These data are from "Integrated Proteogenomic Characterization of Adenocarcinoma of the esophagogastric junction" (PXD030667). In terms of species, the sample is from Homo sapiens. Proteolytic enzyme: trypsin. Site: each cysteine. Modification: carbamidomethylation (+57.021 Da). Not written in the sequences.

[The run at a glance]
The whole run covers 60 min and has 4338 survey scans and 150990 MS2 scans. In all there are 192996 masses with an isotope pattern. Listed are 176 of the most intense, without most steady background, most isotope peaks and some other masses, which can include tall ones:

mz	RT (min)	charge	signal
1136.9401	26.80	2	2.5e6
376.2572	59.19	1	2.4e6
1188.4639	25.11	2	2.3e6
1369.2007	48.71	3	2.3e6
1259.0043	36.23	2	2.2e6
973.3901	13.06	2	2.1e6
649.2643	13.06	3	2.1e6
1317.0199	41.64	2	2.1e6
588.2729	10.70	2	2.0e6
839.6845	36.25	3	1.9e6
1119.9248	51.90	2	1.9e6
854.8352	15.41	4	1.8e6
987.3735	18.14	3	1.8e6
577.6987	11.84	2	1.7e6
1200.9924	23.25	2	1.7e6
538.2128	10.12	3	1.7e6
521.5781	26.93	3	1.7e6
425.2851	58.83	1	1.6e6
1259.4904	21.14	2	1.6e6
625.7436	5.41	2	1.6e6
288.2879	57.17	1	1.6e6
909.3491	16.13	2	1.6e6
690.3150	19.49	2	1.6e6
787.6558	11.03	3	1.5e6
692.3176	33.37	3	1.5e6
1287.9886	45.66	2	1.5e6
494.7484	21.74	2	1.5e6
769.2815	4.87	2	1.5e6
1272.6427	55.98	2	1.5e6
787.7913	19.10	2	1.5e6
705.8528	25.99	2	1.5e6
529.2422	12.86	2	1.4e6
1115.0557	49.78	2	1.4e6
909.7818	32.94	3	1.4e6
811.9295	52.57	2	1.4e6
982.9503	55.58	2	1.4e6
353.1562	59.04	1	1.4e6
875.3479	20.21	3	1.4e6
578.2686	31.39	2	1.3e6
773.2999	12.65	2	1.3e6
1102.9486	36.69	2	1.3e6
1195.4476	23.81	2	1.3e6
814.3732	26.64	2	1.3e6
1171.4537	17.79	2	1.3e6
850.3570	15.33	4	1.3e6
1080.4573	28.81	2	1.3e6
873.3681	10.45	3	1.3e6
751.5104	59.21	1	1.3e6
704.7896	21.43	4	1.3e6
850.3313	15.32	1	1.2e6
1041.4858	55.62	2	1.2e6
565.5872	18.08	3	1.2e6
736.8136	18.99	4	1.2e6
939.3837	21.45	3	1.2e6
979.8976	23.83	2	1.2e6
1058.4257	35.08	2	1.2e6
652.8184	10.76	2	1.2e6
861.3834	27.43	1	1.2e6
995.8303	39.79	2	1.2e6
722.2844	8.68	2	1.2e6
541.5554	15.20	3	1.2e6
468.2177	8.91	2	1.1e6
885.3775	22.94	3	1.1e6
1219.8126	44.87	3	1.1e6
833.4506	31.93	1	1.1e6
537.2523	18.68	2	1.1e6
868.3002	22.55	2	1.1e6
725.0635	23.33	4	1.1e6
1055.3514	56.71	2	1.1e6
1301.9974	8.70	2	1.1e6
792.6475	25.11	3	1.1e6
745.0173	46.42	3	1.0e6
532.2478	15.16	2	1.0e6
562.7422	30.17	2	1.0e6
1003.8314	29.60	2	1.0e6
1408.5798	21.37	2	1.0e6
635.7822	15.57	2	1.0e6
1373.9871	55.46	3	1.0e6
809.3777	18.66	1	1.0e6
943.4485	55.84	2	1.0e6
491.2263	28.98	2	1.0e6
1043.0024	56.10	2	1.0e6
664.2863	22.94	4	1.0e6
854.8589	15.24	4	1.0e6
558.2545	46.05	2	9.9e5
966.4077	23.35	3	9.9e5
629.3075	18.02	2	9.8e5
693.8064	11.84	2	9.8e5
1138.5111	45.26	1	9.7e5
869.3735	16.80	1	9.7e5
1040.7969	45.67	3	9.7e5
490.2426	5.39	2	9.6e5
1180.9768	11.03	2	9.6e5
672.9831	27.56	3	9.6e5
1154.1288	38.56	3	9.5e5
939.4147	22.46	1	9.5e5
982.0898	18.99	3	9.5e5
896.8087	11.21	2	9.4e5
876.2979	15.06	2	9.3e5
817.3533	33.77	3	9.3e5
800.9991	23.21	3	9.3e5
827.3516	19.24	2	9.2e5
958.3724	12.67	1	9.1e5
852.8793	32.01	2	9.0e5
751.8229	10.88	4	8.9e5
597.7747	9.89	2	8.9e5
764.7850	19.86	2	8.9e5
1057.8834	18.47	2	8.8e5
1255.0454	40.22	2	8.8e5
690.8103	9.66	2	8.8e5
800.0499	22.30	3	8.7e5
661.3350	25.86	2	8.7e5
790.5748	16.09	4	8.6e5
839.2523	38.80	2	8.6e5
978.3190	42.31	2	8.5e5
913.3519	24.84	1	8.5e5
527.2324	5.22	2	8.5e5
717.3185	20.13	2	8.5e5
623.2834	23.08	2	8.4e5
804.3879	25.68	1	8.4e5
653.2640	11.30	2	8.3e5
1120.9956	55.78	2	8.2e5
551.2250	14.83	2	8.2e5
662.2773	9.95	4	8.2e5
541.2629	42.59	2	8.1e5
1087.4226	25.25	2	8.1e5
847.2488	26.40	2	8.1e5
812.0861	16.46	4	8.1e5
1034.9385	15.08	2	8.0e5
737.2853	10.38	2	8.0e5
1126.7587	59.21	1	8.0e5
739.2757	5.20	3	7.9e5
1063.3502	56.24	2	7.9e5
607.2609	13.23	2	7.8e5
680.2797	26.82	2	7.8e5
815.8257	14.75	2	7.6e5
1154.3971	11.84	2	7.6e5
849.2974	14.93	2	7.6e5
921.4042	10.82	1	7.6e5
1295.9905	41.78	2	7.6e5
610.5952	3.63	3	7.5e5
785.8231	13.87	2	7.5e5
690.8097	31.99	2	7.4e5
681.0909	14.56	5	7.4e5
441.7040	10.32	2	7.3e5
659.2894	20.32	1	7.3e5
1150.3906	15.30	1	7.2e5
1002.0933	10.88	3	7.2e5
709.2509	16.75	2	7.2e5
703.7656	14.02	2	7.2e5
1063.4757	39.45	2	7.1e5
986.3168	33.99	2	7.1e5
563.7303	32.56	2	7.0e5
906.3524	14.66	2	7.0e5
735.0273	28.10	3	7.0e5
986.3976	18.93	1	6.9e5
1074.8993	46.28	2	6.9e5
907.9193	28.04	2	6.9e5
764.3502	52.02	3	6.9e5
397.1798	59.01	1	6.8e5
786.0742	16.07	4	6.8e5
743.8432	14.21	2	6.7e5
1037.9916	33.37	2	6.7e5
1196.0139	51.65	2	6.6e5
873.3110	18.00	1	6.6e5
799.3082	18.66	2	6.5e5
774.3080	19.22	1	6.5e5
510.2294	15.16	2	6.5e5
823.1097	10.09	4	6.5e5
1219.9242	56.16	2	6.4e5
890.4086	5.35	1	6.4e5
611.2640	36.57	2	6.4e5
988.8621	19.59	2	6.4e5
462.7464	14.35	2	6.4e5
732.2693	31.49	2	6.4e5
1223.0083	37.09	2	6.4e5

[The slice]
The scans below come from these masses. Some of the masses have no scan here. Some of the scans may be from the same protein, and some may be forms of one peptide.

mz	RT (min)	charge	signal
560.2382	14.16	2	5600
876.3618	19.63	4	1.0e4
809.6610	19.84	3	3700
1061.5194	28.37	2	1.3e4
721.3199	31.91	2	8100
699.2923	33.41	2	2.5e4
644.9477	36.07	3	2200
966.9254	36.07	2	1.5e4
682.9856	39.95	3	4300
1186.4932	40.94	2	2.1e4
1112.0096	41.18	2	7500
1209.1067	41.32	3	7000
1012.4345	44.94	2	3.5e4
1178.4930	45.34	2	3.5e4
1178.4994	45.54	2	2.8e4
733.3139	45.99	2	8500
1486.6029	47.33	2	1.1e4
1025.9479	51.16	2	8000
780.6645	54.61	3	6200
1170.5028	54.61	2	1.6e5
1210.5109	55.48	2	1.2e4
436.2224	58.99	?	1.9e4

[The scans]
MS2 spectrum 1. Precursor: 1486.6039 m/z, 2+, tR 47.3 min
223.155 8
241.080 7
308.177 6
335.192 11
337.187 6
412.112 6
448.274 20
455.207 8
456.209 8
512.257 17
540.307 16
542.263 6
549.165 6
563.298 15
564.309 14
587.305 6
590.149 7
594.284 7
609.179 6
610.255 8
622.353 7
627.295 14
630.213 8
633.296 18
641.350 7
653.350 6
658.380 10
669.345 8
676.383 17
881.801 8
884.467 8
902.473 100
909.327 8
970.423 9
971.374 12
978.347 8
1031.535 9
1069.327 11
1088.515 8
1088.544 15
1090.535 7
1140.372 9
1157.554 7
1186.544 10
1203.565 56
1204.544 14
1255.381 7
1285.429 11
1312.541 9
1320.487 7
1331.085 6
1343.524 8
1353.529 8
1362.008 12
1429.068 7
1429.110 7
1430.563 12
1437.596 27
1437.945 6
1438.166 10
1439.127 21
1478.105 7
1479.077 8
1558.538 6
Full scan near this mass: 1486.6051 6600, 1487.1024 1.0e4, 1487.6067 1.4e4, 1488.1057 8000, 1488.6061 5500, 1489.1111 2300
Top hit: LHGGFDS[+79.9663]DCSEDGEALNGEPELDLTSK, probability 90% / LHGGFDSDCS[+79.9663]EDGEALNGEPELDLTSK, probability 5%
Localization is not certain.
Fragment assignments (top candidate): 902.473 [y8]; 1437.596 [precursor-H3PO4(2+)]; 448.274 [y4]; 676.383 [y6]; 512.257 [b5]; 1088.544 [y10]; 563.298 [y5]; 627.295 [b6]; 971.374 [b9-H3PO4]; 335.192 [y3]; 1285.429 [b11]; 1069.327 [b9]; 658.380 [y6-H2O]; 1031.535 [y9]; 1312.541 [y25-H3PO4(2+)]; 909.327 [b8]; 669.345 [internal PELDLT]; 884.467 [y8-H2O]; 223.155 [a2]; 1478.105 [precursor-NH3(2+)]; 308.177 [b3]

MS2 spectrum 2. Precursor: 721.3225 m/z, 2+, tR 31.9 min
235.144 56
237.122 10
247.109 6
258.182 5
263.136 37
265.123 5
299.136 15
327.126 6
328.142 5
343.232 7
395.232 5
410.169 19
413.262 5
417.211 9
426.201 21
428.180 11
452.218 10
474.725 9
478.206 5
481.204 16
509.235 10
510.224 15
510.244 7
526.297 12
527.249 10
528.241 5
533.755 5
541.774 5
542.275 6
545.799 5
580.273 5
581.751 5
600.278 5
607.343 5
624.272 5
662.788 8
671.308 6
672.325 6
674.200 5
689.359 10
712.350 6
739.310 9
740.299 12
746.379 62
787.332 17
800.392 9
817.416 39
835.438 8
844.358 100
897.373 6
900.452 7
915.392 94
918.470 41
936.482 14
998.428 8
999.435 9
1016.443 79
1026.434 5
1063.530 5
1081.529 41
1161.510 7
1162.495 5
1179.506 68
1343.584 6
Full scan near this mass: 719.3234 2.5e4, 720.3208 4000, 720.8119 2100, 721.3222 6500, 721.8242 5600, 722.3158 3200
Top hit: VYYTAGYNS[+79.9663]PVK, probability 99%
Fragment assignments: 844.358 [y7]; 915.392 [y8]; 1016.443 [y9]; 1179.506 [y10]; 746.379 [y7-H3PO4]; 235.144 [a2]; 918.470 [y9-H3PO4]; 1081.529 [y10-H3PO4]; 817.416 [y8-H3PO4]; 263.136 [b2]; 426.201 [b3]; 410.169 [internal YYT-H2O]; 787.332 [y6]; 510.224 [y4]; 526.297 [y5-H3PO4]; 428.180 [internal YYT]; 509.235 [b4-H2O]; 689.359 [y6-H3PO4]; 527.249 [b4]; 999.435 [y9-H2O 13C]; 662.788 [y11-H2O(2+)]; 998.428 [y9-H2O]; 343.232 [y3]; 1161.510 [y10-H2O]; 672.325 [precursor-H3PO4(2+)]; 897.373 [y8-H2O]; 1162.495 [y10-NH3]; 624.272 [y5]; 580.273 [b5-H2O]; 581.751 [y10-NH3(2+)]

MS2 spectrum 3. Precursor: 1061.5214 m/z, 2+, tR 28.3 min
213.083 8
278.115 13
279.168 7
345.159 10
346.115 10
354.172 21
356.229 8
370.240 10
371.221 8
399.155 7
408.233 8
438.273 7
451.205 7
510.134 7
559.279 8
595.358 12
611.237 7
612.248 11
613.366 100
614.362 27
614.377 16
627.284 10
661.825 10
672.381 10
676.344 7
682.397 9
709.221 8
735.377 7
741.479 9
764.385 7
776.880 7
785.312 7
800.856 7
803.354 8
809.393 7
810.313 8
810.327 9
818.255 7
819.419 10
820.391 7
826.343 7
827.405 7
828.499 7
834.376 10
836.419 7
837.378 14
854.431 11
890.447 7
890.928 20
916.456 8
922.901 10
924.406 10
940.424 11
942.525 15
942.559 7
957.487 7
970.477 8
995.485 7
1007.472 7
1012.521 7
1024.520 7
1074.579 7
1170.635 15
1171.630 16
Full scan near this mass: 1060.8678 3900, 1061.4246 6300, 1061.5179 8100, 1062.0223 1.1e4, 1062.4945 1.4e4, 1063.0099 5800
Top hit: LLQTTNNS[+79.9663]PMNSKPQQIK, probability 50%
Fragment assignments: 613.366 [y5]; 1171.630 [y10 13C]; 1170.635 [y10]; 942.525 [y8]; 854.431 [b8-H3PO4]; 828.499 [y7]; 438.273 [b4-H2O]; 1012.521 [precursor-H3PO4(2+)]

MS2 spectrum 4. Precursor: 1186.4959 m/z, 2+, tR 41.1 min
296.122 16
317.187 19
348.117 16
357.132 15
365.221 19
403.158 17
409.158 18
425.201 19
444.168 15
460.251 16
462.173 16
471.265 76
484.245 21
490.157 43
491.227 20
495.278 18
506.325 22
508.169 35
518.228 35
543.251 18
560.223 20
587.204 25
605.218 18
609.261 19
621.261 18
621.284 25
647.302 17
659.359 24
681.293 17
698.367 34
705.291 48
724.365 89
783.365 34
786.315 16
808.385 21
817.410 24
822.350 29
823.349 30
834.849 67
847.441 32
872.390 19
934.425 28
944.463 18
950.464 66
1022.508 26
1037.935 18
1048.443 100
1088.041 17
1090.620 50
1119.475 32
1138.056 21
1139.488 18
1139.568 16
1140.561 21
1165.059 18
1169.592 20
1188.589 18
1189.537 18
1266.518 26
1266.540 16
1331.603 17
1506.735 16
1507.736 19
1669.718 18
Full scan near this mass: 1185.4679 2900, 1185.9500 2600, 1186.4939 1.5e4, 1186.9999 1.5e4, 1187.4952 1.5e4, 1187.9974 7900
Top hit: SAM[+15.9949]DSPVPASM[+15.9949]FAPEPSS[+79.9663]PGAAR, probability 75% / SAM[+15.9949]DSPVPASM[+15.9949]FAPEPS[+79.9663]SPGAAR, probability 15%
Localization is not certain.
Fragment assignments (top candidate): 1048.443 [y10]; 724.365 [y8-H3PO4]; 471.265 [y5]; 834.849 [y16(2+)]; 950.464 [y10-H3PO4]; 490.157 [b5-H2O]; 508.169 [b5]; 1119.475 [y11]; 823.349 [y8 13C]; 822.350 [y8]; 587.204 [b6-H2O]; 872.390 [b9]; 317.187 [y3]; 605.218 [b6]; 1266.540 [y12]; 786.315 [y15(2+)]; 444.168 [b5-CH4SO]

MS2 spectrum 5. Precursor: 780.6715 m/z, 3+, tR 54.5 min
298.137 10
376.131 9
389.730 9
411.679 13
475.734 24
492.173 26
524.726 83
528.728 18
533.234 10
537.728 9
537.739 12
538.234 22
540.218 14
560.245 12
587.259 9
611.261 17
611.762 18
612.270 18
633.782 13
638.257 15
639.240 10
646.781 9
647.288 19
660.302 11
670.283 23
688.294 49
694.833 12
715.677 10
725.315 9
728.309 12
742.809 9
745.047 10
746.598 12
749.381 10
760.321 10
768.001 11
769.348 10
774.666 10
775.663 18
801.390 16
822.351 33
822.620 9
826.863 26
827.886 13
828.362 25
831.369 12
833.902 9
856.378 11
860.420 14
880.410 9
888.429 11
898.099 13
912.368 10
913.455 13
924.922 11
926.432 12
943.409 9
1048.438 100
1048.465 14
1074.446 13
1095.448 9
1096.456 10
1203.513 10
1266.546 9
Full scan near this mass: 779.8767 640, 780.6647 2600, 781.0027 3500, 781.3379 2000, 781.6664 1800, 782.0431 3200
Top hit: SAMDSPVPASMFAPEPSS[+79.9663]PGAAR, probability 85% / SAMDSPVPASMFAPEPS[+79.9663]SPGAAR, probability 5%
Localization is not certain.
Fragment assignments (top candidate): 1048.438 [y10]; 524.726 [y10(2+)]; 688.294 [b7]; 822.351 [y8]; 492.173 [b5]; 826.863 [y16(2+)]; 475.734 [y10-H3PO4(2+)]; 670.283 [b7-H2O]; 638.257 [y6]; 1074.446 [b11]; 411.679 [y8(2+)]; 633.782 [y12(2+)]; 560.245 [y11(2+)]; 660.302 [a7]; 924.922 [y18(2+)]; 856.378 [b9]; 1203.513 [b12-H2O]; 298.137 [internal APE]; 774.666 [precursor-H2O(3+)]; 1266.546 [y12]; 943.409 [b10]; 742.809 [y14(2+)]

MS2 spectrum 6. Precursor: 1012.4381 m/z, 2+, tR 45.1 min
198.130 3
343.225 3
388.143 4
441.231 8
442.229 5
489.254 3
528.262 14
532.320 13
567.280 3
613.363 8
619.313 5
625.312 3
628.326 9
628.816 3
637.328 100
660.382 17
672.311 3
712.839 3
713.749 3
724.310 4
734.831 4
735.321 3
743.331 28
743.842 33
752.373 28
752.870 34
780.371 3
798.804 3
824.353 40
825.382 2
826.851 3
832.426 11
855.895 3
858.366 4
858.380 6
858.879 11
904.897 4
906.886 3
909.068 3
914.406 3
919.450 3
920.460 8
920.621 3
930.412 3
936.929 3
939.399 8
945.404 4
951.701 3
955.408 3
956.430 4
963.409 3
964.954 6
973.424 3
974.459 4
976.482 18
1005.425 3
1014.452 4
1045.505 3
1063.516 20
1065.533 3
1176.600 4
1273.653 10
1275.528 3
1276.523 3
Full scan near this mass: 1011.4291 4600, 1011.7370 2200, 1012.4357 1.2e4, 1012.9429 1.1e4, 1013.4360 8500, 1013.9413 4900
Top hit: none found

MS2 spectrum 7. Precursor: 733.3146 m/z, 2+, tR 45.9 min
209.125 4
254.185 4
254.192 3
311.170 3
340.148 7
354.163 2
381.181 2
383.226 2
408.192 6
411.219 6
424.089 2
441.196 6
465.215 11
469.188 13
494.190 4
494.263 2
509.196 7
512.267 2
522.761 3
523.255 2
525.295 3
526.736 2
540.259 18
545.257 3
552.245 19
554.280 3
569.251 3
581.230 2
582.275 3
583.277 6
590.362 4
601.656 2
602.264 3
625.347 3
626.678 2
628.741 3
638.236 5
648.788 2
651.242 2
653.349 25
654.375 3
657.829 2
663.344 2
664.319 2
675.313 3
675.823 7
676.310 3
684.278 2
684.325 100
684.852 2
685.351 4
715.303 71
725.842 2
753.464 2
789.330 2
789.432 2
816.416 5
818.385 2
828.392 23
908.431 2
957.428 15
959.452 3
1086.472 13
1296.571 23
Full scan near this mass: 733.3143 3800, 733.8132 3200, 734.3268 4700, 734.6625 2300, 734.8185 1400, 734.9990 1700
Top hit: VS[+79.9663]LEEIYSGCTK, probability 99%
Fragment assignments: 684.325 [precursor-H3PO4(2+)]; 715.303 [y6]; 653.349 [b6-H3PO4]; 828.392 [y7]; 552.245 [y5]; 540.259 [b5-H3PO4]; 957.428 [y8]; 1086.472 [y9]; 465.215 [y4]; 509.196 [b4]; 411.219 [b4-H3PO4]; 408.192 [y3]; 638.236 [b5]; 816.416 [b7-H3PO4]

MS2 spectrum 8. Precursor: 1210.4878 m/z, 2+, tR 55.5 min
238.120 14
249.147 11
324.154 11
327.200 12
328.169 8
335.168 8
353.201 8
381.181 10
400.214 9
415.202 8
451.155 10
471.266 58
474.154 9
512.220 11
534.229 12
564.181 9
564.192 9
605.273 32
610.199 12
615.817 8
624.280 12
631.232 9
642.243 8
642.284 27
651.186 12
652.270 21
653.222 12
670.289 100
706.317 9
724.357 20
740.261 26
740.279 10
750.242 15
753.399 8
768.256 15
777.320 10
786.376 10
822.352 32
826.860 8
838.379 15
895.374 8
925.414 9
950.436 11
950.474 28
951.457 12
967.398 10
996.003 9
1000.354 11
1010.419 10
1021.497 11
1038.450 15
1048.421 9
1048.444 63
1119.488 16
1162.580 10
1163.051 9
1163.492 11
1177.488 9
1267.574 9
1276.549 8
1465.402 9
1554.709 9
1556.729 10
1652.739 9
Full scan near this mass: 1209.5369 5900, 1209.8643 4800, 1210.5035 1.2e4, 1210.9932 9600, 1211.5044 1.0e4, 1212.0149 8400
Top hit: S[+79.9663]AMDSPVPASMFAPEPSS[+79.9663]PGAAR, probability 45% / SAMDS[+79.9663]PVPASMFAPEPSS[+79.9663]PGAAR, probability 35%
Localization is not certain.
Fragment assignments (top candidate): 670.289 [b7-H3PO4]; 1048.444 [y10]; 471.266 [y5]; 605.273 [internal PASMFA]; 822.352 [y8]; 950.474 [y10-H3PO4]; 1119.488 [y11]; 750.242 [b7-H2O]; 768.256 [b7]; 838.379 [b9-H3PO4]; 651.186 [b6-H2O]; 1021.497 [y11-H3PO4]; 324.154 [internal PEP]; 925.414 [b10-H3PO4]; 1652.739 [y16]; 1554.709 [y16-H3PO4]; 826.860 [y16(2+)]

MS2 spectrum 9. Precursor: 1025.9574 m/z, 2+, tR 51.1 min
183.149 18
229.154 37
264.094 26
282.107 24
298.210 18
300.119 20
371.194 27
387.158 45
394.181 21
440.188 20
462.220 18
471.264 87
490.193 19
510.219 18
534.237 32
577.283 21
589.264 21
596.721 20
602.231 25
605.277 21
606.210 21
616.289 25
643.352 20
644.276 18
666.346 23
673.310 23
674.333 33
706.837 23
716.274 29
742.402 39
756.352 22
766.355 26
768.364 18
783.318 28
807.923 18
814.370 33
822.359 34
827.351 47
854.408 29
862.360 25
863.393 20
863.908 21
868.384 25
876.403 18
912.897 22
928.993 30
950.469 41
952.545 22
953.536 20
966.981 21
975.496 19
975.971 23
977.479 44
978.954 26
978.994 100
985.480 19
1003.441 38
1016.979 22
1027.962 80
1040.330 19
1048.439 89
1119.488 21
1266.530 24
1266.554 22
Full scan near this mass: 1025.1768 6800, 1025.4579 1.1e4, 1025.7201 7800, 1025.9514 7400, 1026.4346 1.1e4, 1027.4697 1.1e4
Top hit: DSPVPASMFAPEPSS[+79.9663]PGAAR, probability 45% / DSPVPASMFAPEPS[+79.9663]SPGAAR, probability 10%
Localization is not certain.
Fragment assignments (top candidate): 1048.439 [y10]; 471.264 [y5]; 950.469 [y10-H3PO4]; 1003.441 [b10]; 822.359 [y8]; 534.237 [internal PASMF]; 282.107 [b3-H2O]; 1266.554 [y12]; 1119.488 [y11]; 605.277 [internal PASMFA]; 300.119 [b3]; 876.403 [y17(2+)]

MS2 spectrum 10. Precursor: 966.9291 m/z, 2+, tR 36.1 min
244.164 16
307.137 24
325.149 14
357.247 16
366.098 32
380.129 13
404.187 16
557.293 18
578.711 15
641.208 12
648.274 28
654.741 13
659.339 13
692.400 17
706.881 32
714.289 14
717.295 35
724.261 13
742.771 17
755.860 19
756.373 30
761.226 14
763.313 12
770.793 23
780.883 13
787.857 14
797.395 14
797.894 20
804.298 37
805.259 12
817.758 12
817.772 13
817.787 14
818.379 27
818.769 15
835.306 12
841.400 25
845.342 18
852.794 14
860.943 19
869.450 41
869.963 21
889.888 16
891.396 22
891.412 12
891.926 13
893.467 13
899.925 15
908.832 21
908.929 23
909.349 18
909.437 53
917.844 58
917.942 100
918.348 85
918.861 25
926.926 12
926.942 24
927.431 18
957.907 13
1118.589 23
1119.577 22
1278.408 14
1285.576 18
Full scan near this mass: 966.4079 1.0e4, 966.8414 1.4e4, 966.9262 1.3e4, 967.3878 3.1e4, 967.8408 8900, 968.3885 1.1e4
Top hit: GPST[+79.9663]PKS[+79.9663]PGASNFSTLPK, probability 90% / GPS[+79.9663]TPKS[+79.9663]PGASNFSTLPK, probability 10%
Localization is not certain.
Fragment assignments (top candidate): 917.942 [precursor-H3PO4(2+)]; 717.295 [b7-H3PO4]; 706.881 [y14-H3PO4(2+)]; 648.274 [b6]; 1118.589 [y11]; 797.894 [y15-H3PO4(2+) 13C]; 755.860 [y14(2+)]; 845.342 [b16(2+)]; 1285.576 [y12]; 692.400 [y6]; 244.164 [y2]; 357.247 [y3]; 889.888 [y16(2+)]; 797.395 [y15-H3PO4(2+)]; 325.149 [b4-H3PO4]; 893.467 [y8]; 957.907 [precursor-H2O(2+)]

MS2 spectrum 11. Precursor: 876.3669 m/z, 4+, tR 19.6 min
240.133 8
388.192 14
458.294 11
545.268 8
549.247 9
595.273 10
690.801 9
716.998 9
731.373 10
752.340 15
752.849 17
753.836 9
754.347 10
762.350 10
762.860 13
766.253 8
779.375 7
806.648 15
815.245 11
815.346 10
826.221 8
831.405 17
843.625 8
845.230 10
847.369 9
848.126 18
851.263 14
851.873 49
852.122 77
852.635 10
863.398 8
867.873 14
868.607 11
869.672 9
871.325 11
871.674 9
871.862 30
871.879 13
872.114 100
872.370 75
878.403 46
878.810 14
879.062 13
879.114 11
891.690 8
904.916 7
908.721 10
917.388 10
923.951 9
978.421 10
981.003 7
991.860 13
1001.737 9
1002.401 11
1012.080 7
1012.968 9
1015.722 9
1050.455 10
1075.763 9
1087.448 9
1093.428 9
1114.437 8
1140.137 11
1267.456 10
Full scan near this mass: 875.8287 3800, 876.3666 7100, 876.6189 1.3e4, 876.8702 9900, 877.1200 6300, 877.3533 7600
Top hit: no confident match

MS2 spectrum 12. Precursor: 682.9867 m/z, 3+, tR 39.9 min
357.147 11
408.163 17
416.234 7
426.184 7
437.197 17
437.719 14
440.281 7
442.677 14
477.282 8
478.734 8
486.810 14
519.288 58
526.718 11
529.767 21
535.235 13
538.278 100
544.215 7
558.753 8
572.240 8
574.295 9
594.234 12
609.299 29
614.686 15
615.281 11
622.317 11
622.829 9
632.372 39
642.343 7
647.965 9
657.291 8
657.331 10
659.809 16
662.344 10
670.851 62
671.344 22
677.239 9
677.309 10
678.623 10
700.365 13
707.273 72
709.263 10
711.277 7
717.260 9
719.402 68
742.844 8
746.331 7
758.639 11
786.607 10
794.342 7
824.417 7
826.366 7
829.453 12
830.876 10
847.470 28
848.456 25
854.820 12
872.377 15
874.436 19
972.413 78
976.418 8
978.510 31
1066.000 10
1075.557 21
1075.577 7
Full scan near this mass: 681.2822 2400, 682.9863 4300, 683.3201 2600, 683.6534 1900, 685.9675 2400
Top hit: KENS[+79.9663]PAPPAPMQSISSGIR, probability 90%
Fragment assignments: 538.278 [y10(2+)]; 972.413 [b9]; 707.273 [b6]; 719.402 [y7]; 670.851 [y13(2+)]; 519.288 [y5]; 632.372 [y6]; 978.510 [y9]; 609.299 [b6-H3PO4]; 847.470 [y8]; 529.767 [y10-NH3(2+)]; 1075.557 [y10]; 874.436 [b9-H3PO4]; 442.677 [b8-NH3(2+)]; 437.719 [b9-H3PO4(2+)]; 535.235 [b10(2+)]; 829.453 [y8-H2O]; 622.317 [y12(2+)]; 526.718 [b10-NH3(2+)]; 677.309 [precursor-NH3(3+)]; 662.344 [y13-NH3(2+)]

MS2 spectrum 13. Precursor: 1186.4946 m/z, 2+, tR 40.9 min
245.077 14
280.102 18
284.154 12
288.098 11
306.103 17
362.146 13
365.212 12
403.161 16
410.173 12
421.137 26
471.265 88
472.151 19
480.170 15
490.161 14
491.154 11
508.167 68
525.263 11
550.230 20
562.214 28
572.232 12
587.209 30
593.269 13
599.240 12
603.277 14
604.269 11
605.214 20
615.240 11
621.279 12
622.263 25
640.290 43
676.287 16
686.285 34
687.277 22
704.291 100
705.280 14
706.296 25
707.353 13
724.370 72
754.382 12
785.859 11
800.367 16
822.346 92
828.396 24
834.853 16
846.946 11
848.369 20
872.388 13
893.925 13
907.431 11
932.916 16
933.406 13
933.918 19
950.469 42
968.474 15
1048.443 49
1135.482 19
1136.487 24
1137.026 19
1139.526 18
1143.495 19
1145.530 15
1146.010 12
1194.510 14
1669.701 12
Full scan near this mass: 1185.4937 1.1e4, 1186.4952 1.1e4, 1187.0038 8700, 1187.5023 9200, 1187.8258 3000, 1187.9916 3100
Top hit: SAM[+15.9949]DSPVPASM[+15.9949]FAPEPSS[+79.9663]PGAAR, probability 80% / SAM[+15.9949]DSPVPASM[+15.9949]FAPEPS[+79.9663]SPGAAR, probability 5%
Localization is not certain.
Fragment assignments (top candidate): 704.291 [b7]; 822.346 [y8]; 471.265 [y5]; 724.370 [y8-H3PO4]; 508.167 [b5]; 1048.443 [y10]; 640.290 [b7-CH4SO]; 950.469 [y10-H3PO4]; 686.285 [b7-H2O]; 587.209 [b6-H2O]; 421.137 [b4]; 605.214 [b6]; 550.230 [internal PASM[+15.9949]F]; 834.853 [y16(2+)]; 403.161 [internal PASM[+15.9949]]; 932.916 [y18(2+)]; 480.170 [a5]; 490.161 [b5-H2O]; 872.388 [b9]; 288.098 [b3-H2O]; 785.859 [y16-H3PO4(2+)]

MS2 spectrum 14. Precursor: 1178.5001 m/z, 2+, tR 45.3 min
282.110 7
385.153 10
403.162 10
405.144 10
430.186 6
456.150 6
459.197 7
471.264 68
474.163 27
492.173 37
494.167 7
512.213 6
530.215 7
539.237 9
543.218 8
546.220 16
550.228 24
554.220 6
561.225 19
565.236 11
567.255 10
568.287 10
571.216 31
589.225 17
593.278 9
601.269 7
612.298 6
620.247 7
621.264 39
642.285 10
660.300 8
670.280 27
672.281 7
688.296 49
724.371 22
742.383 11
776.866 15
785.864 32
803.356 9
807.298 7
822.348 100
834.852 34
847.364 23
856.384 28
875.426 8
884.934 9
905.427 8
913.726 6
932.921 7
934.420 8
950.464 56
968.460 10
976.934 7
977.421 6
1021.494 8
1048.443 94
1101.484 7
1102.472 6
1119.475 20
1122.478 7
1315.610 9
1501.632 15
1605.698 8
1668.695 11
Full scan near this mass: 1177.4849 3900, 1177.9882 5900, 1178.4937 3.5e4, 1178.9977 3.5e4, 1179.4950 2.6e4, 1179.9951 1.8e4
Relative to scan 5, this peptide measures about 15.99 Da heavier. Recurring here: scan 5's b5, b7, b9, y8 and y10. Shifted by that mass, divided by the ion's charge: scan 5's y16(2+) to 834.852, y18(2+) to 932.921.
Top hit: SAMDSPVPASM[+15.9949]FAPEPSS[+79.9663]PGAAR, probability 85% / SAMDSPVPASM[+15.9949]FAPEPS[+79.9663]SPGAAR, probability 5%
Localization is not certain.
Fragment assignments (top candidate): 822.348 [y8]; 1048.443 [y10]; 471.264 [y5]; 950.464 [y10-H3PO4]; 688.296 [b7]; 621.264 [internal PASM[+15.9949]FA]; 492.173 [b5]; 834.852 [y16(2+)]; 785.864 [y16-H3PO4(2+)]; 571.216 [b6-H2O]; 856.384 [b9]; 474.163 [b5-H2O]; 670.280 [b7-H2O]; 550.228 [internal PASM[+15.9949]F]; 724.371 [y8-H3PO4]; 1119.475 [y11]; 589.225 [b6]; 1668.695 [y16]; 403.162 [internal PASM[+15.9949]]; 405.144 [b4]; 1315.610 [y13-H3PO4]; 660.300 [a7]; 1021.494 [y11-H3PO4]; 620.247 [y6-H2O]; 932.921 [y18(2+)]

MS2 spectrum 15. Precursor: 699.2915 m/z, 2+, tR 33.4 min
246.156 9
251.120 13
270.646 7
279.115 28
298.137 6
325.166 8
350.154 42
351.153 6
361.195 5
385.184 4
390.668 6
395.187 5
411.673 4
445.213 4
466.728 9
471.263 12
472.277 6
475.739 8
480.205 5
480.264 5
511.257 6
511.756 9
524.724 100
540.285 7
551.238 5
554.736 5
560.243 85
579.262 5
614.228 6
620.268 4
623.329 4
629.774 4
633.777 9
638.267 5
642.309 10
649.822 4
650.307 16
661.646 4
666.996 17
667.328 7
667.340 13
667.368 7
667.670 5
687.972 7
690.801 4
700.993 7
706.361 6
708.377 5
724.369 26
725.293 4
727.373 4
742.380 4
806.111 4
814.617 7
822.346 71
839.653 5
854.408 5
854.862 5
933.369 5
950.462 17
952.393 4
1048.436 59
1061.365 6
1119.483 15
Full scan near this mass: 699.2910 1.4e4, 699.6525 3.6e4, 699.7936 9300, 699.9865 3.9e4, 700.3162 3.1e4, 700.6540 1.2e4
Against scan 5, the neutral mass is about 942.42 Da lighter. Shared peaks include that scan's y6, y8, y8(2+), y10, y10(2+), y11(2+) and y12(2+).
Top hit: MFAPEPSS[+79.9663]PGAAR, probability 99%
Fragment assignments: 524.724 [y10(2+)]; 560.243 [y11(2+)]; 822.346 [y8]; 1048.436 [y10]; 350.154 [b3]; 279.115 [b2]; 724.369 [y8-H3PO4]; 950.462 [y10-H3PO4]; 650.307 [precursor-H3PO4(2+)]; 1119.483 [y11]; 251.120 [a2]; 471.263 [y5]; 633.777 [y12(2+)]; 246.156 [y2]; 475.739 [y10-H3PO4(2+)]; 540.285 [y6-H3PO4]; 270.646 [y6-H3PO4(2+)]; 298.137 [internal APE]; 511.257 [y11-H3PO4(2+)]; 638.267 [y6]; 933.369 [y9-H2O]; 551.238 [y11-H2O(2+)]; 411.673 [y8(2+)]; 725.293 [y7]

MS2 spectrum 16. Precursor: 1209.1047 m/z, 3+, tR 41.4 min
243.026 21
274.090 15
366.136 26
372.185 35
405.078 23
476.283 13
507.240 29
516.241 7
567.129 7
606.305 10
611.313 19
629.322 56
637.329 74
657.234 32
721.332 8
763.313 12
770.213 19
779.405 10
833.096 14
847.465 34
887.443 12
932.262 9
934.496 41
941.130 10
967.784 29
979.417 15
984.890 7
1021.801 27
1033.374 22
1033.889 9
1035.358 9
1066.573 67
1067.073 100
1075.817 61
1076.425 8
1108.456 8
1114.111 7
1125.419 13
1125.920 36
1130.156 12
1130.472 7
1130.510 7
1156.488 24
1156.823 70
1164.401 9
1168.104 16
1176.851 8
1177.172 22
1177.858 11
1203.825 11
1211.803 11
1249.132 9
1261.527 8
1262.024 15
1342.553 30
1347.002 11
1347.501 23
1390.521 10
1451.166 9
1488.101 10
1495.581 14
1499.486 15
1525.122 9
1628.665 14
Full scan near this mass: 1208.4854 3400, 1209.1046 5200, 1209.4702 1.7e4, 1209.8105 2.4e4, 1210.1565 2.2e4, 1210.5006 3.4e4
Top hit: GASAATGIPLES[+79.9663]DEDS[+79.9663]NDNDNDIENENCM[+15.9949]HTN, probability 60%
Fragment assignments: 629.322 [b8]; 611.313 [b8-H2O]; 1164.401 [y9]; 1035.358 [y8]; 516.241 [b7]

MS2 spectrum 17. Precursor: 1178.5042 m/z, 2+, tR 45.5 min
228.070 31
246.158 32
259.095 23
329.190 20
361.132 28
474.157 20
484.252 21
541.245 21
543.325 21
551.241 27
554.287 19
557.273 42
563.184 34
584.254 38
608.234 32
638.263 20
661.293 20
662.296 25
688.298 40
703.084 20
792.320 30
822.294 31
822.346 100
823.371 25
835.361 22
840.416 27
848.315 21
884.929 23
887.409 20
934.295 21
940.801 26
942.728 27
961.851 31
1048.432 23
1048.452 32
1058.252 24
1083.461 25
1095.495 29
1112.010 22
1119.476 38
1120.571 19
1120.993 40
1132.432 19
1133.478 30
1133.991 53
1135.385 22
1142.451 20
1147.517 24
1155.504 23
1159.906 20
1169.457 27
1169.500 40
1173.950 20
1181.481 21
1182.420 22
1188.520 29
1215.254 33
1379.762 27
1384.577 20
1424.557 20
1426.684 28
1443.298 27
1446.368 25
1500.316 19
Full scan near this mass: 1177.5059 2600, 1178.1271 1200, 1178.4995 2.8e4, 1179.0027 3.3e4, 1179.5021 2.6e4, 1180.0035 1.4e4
Same precursor as scan 14 and at about the same time. The peaks in common include that scan's b7, y8, y10 and y11.
Top hit: SAMDSPVPASM[+15.9949]FAPEPSS[+79.9663]PGAAR, probability 80% / SAMDSPVPASM[+15.9949]FAPEPS[+79.9663]SPGAAR, probability 10%
Localization is not certain.
Fragment assignments (top candidate): 822.346 [y8]; 1169.500 [precursor-H2O(2+)]; 688.298 [b7]; 1119.476 [y11]; 246.158 [y2]; 1048.452 [y10]; 551.241 [y11-H2O(2+)]; 474.157 [b5-H2O]; 638.263 [y6]

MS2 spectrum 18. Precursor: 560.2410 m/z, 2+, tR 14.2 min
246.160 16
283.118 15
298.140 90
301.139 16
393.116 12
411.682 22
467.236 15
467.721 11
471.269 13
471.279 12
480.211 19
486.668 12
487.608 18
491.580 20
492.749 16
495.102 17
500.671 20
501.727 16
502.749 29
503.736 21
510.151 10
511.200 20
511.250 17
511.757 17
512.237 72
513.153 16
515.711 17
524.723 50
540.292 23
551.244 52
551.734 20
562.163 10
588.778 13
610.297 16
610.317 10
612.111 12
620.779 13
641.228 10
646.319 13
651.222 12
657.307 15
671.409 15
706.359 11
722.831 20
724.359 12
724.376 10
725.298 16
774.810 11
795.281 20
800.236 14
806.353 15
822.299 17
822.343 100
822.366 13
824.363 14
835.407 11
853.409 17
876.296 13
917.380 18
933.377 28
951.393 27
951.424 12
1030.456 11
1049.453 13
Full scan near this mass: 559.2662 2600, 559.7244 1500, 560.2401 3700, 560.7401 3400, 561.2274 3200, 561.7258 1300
Against scan 15, this peptide measures about 278.10 Da lighter. Shared peaks include scan 15's y2, y5, y7, y8, y8(2+) and y10(2+).
Top hit: APEPSS[+79.9663]PGAAR, probability 95%
Fragment assignments: 822.343 [y8]; 298.140 [b3]; 551.244 [precursor-H2O(2+)]; 524.723 [y10(2+)]; 933.377 [y9-H2O]; 951.393 [y9]; 540.292 [y6-H3PO4]; 411.682 [y8(2+)]; 551.734 [precursor-NH3(2+)]; 853.409 [y9-H3PO4]; 511.250 [precursor-H3PO4(2+)]; 515.711 [y10-H2O(2+)]; 246.160 [y2]; 725.298 [y7]; 471.269 [y5]; 393.116 [internal S[+79.9663]PGA]; 724.376 [y8-H3PO4]

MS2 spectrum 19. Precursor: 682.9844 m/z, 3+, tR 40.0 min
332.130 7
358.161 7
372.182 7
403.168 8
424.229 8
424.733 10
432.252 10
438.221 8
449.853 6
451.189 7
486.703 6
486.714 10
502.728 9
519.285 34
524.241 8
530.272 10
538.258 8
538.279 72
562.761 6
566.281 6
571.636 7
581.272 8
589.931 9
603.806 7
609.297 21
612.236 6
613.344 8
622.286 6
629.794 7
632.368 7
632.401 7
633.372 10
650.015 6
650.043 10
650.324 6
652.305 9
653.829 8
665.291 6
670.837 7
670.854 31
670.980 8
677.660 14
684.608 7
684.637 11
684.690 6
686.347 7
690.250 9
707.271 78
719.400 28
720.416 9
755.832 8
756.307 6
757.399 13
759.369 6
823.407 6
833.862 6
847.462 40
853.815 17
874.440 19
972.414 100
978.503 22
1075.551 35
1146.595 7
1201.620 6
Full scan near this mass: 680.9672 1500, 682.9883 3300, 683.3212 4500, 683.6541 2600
Same precursor as scan 12 and at about the same time. The peaks in common include that scan's y5, y6, y7, y8, y9, y10, y10(2+) and y13(2+).
Top hit: KENS[+79.9663]PAPPAPMQSISSGIR, probability 99%
Fragment assignments: 972.414 [b9]; 707.271 [b6]; 538.279 [y10(2+)]; 847.462 [y8]; 1075.551 [y10]; 519.285 [y5]; 670.854 [y13(2+)]; 719.400 [y7]; 978.503 [y9]; 609.297 [b6-H3PO4]; 874.440 [b9-H3PO4]; 432.252 [y4]; 486.714 [b9(2+)]; 690.250 [b6-NH3]; 424.229 [y8(2+)]; 755.832 [b14-H2O(2+)]; 538.258 [b5-H3PO4]; 632.368 [y6]; 1146.595 [y11]; 372.182 [b3]; 451.189 [b8(2+)]; 650.324 [precursor-H3PO4(3+)]; 759.369 [b15-H3PO4(2+)]

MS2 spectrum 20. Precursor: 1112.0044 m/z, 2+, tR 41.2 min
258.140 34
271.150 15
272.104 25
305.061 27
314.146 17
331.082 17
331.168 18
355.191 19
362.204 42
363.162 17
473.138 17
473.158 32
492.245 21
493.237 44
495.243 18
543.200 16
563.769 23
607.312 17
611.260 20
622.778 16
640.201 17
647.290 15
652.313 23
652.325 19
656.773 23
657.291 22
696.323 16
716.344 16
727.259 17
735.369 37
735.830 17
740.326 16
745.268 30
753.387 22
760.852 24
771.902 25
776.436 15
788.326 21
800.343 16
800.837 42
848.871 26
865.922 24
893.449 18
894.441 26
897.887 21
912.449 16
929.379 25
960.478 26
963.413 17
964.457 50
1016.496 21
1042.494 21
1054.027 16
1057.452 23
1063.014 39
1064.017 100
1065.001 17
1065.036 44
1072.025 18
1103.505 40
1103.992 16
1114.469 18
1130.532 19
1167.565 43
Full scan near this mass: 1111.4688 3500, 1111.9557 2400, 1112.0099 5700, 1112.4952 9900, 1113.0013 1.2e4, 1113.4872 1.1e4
Top hit: HS[+79.9663]PAGSQALQTTAASELMSQK, probability 95%
Fragment assignments: 493.237 [y4]; 362.204 [y3]; 800.837 [b16-NH3(2+)]; 1103.505 [precursor-NH3(2+)]; 1063.014 [precursor-H3PO4(2+)]; 735.369 [y6]; 258.140 [y2-NH3]; 473.158 [b4]; 745.268 [b7]; 305.061 [b2]; 929.379 [b9]; 1057.452 [b10]; 657.291 [b13-NH3(2+)]; 652.325 [b14-H3PO4(2+)]; 893.449 [y8]; 727.259 [b7-H2O]; 735.830 [b15-H2O(2+)]; 800.343 [b16-H2O(2+)]; 647.290 [b7-H3PO4]

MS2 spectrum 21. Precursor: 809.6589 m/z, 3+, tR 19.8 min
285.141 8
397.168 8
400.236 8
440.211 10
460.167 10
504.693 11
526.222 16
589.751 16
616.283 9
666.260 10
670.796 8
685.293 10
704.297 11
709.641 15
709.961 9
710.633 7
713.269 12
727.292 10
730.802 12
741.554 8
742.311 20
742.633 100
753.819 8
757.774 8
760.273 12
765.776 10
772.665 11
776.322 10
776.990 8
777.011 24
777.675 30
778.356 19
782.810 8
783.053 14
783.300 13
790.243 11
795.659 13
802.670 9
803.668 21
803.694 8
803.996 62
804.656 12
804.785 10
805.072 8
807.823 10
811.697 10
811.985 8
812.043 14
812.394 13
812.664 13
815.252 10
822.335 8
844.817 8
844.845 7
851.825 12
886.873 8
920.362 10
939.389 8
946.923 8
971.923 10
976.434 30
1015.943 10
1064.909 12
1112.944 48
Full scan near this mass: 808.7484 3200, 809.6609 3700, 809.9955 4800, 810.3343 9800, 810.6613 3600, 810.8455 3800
Top hit: no peptide assigned

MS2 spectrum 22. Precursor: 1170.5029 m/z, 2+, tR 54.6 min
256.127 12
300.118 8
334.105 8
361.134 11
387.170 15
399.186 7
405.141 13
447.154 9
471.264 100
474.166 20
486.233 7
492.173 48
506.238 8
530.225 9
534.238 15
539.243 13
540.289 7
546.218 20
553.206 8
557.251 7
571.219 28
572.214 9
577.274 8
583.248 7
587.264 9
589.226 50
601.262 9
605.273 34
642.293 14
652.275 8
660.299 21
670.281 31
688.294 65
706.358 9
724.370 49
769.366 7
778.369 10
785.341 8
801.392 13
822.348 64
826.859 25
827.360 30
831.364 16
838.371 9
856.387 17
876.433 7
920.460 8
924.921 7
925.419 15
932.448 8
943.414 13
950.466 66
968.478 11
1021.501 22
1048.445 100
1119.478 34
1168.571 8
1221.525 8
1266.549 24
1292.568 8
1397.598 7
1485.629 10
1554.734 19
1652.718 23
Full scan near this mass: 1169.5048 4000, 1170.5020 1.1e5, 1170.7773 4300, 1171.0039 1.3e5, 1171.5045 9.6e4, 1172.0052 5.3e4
Same neutral mass as scan 5, in a different charge state and at about the same time. Recurring here: that scan's b7, b9, b10, y8, y10, y12, y16(2+) and y18(2+).
Top hit: SAMDSPVPASMFAPEPSS[+79.9663]PGAAR, probability 95%
Fragment assignments: 471.264 [y5]; 1048.445 [y10]; 950.466 [y10-H3PO4]; 688.294 [b7]; 822.348 [y8]; 589.226 [b6]; 724.370 [y8-H3PO4]; 492.173 [b5]; 605.273 [internal PASMFA]; 1119.478 [y11]; 670.281 [b7-H2O]; 827.360 [y16(2+) 13C]; 571.219 [b6-H2O]; 826.859 [y16(2+)]; 1266.549 [y12]; 1652.718 [y16]; 1021.501 [y11-H3PO4]; 660.299 [a7]; 474.166 [b5-H2O]; 1554.734 [y16-H3PO4]; 856.387 [b9]; 925.419 [b10-H2O]; 387.170 [internal PASM]; 534.238 [internal PASMF]; 405.141 [b4]; 943.414 [b10]; 256.127 [internal PAS]; 838.371 [b9-H2O]; 334.105 [internal MDS]; 1168.571 [y12-H3PO4]; 1221.525 [b12]; 1292.568 [b13]; 785.341 [b8]; 300.118 [internal DSP]; 540.289 [y6-H3PO4]; 399.186 [internal DSPV]; 924.921 [y18(2+)]; 1397.598 [y13]

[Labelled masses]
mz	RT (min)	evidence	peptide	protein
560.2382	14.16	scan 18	APEPSS[+79.9663]PGAAR	GTPBP1
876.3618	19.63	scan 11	not assigned	-
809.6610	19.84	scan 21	not assigned	-
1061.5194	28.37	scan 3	LLQTTNNS[+79.9663]PMNSKPQQIK (uncertain)	GTPBP1, if the peptide is right
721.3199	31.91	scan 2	VYYTAGYNS[+79.9663]PVK	HEBP2
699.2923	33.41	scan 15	MFAPEPSS[+79.9663]PGAAR	GTPBP1
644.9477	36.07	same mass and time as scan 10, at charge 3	GPST[+79.9663]PKS[+79.9663]PGASNFSTLPK (site uncertain)	USP15
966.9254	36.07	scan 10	GPST[+79.9663]PKS[+79.9663]PGASNFSTLPK (site uncertain)	USP15
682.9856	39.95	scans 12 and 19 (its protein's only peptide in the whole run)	KENS[+79.9663]PAPPAPMQSISSGIR	TMEM184A (rests on one peptide)
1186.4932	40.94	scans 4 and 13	SAM[+15.9949]DSPVPASM[+15.9949]FAPEPSS[+79.9663]PGAAR (site uncertain)	GTPBP1
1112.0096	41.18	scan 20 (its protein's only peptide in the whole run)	HS[+79.9663]PAGSQALQTTAASELMSQK	NFXL1 (rests on one peptide)
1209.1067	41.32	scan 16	GASAATGIPLES[+79.9663]DEDS[+79.9663]NDNDNDIENENCM[+15.9949]HTN (uncertain)	USP15, if the peptide is right
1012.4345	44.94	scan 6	not assigned	-
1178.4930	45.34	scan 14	SAMDSPVPASM[+15.9949]FAPEPSS[+79.9663]PGAAR (site uncertain)	GTPBP1
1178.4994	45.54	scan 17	SAMDSPVPASM[+15.9949]FAPEPSS[+79.9663]PGAAR (site uncertain)	GTPBP1
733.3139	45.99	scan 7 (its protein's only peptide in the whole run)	VS[+79.9663]LEEIYSGCTK	DNAJB1 (or a close relative) (rests on one peptide)
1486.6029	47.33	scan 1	LHGGFDS[+79.9663]DCSEDGEALNGEPELDLTSK (site uncertain)	GTPBP1
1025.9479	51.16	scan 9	DSPVPASMFAPEPSS[+79.9663]PGAAR (only a guess)	GTPBP1, if the peptide is right
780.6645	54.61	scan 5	SAMDSPVPASMFAPEPSS[+79.9663]PGAAR (site uncertain)	GTPBP1
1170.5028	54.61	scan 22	SAMDSPVPASMFAPEPSS[+79.9663]PGAAR	GTPBP1
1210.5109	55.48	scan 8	S[+79.9663]AMDSPVPASMFAPEPSS[+79.9663]PGAAR (only a guess)	GTPBP1, if the peptide is right
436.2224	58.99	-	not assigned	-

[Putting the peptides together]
- Scans 1, 4, 5, 13, 14, 15, 17, 18 and 22: 4 peptides of GTP-binding protein 1 (GTPBP1, O00178). These scans cover residues 8-30 and 38-64 of its 669 residues. Scans 3, 8 and 9 may belong here too.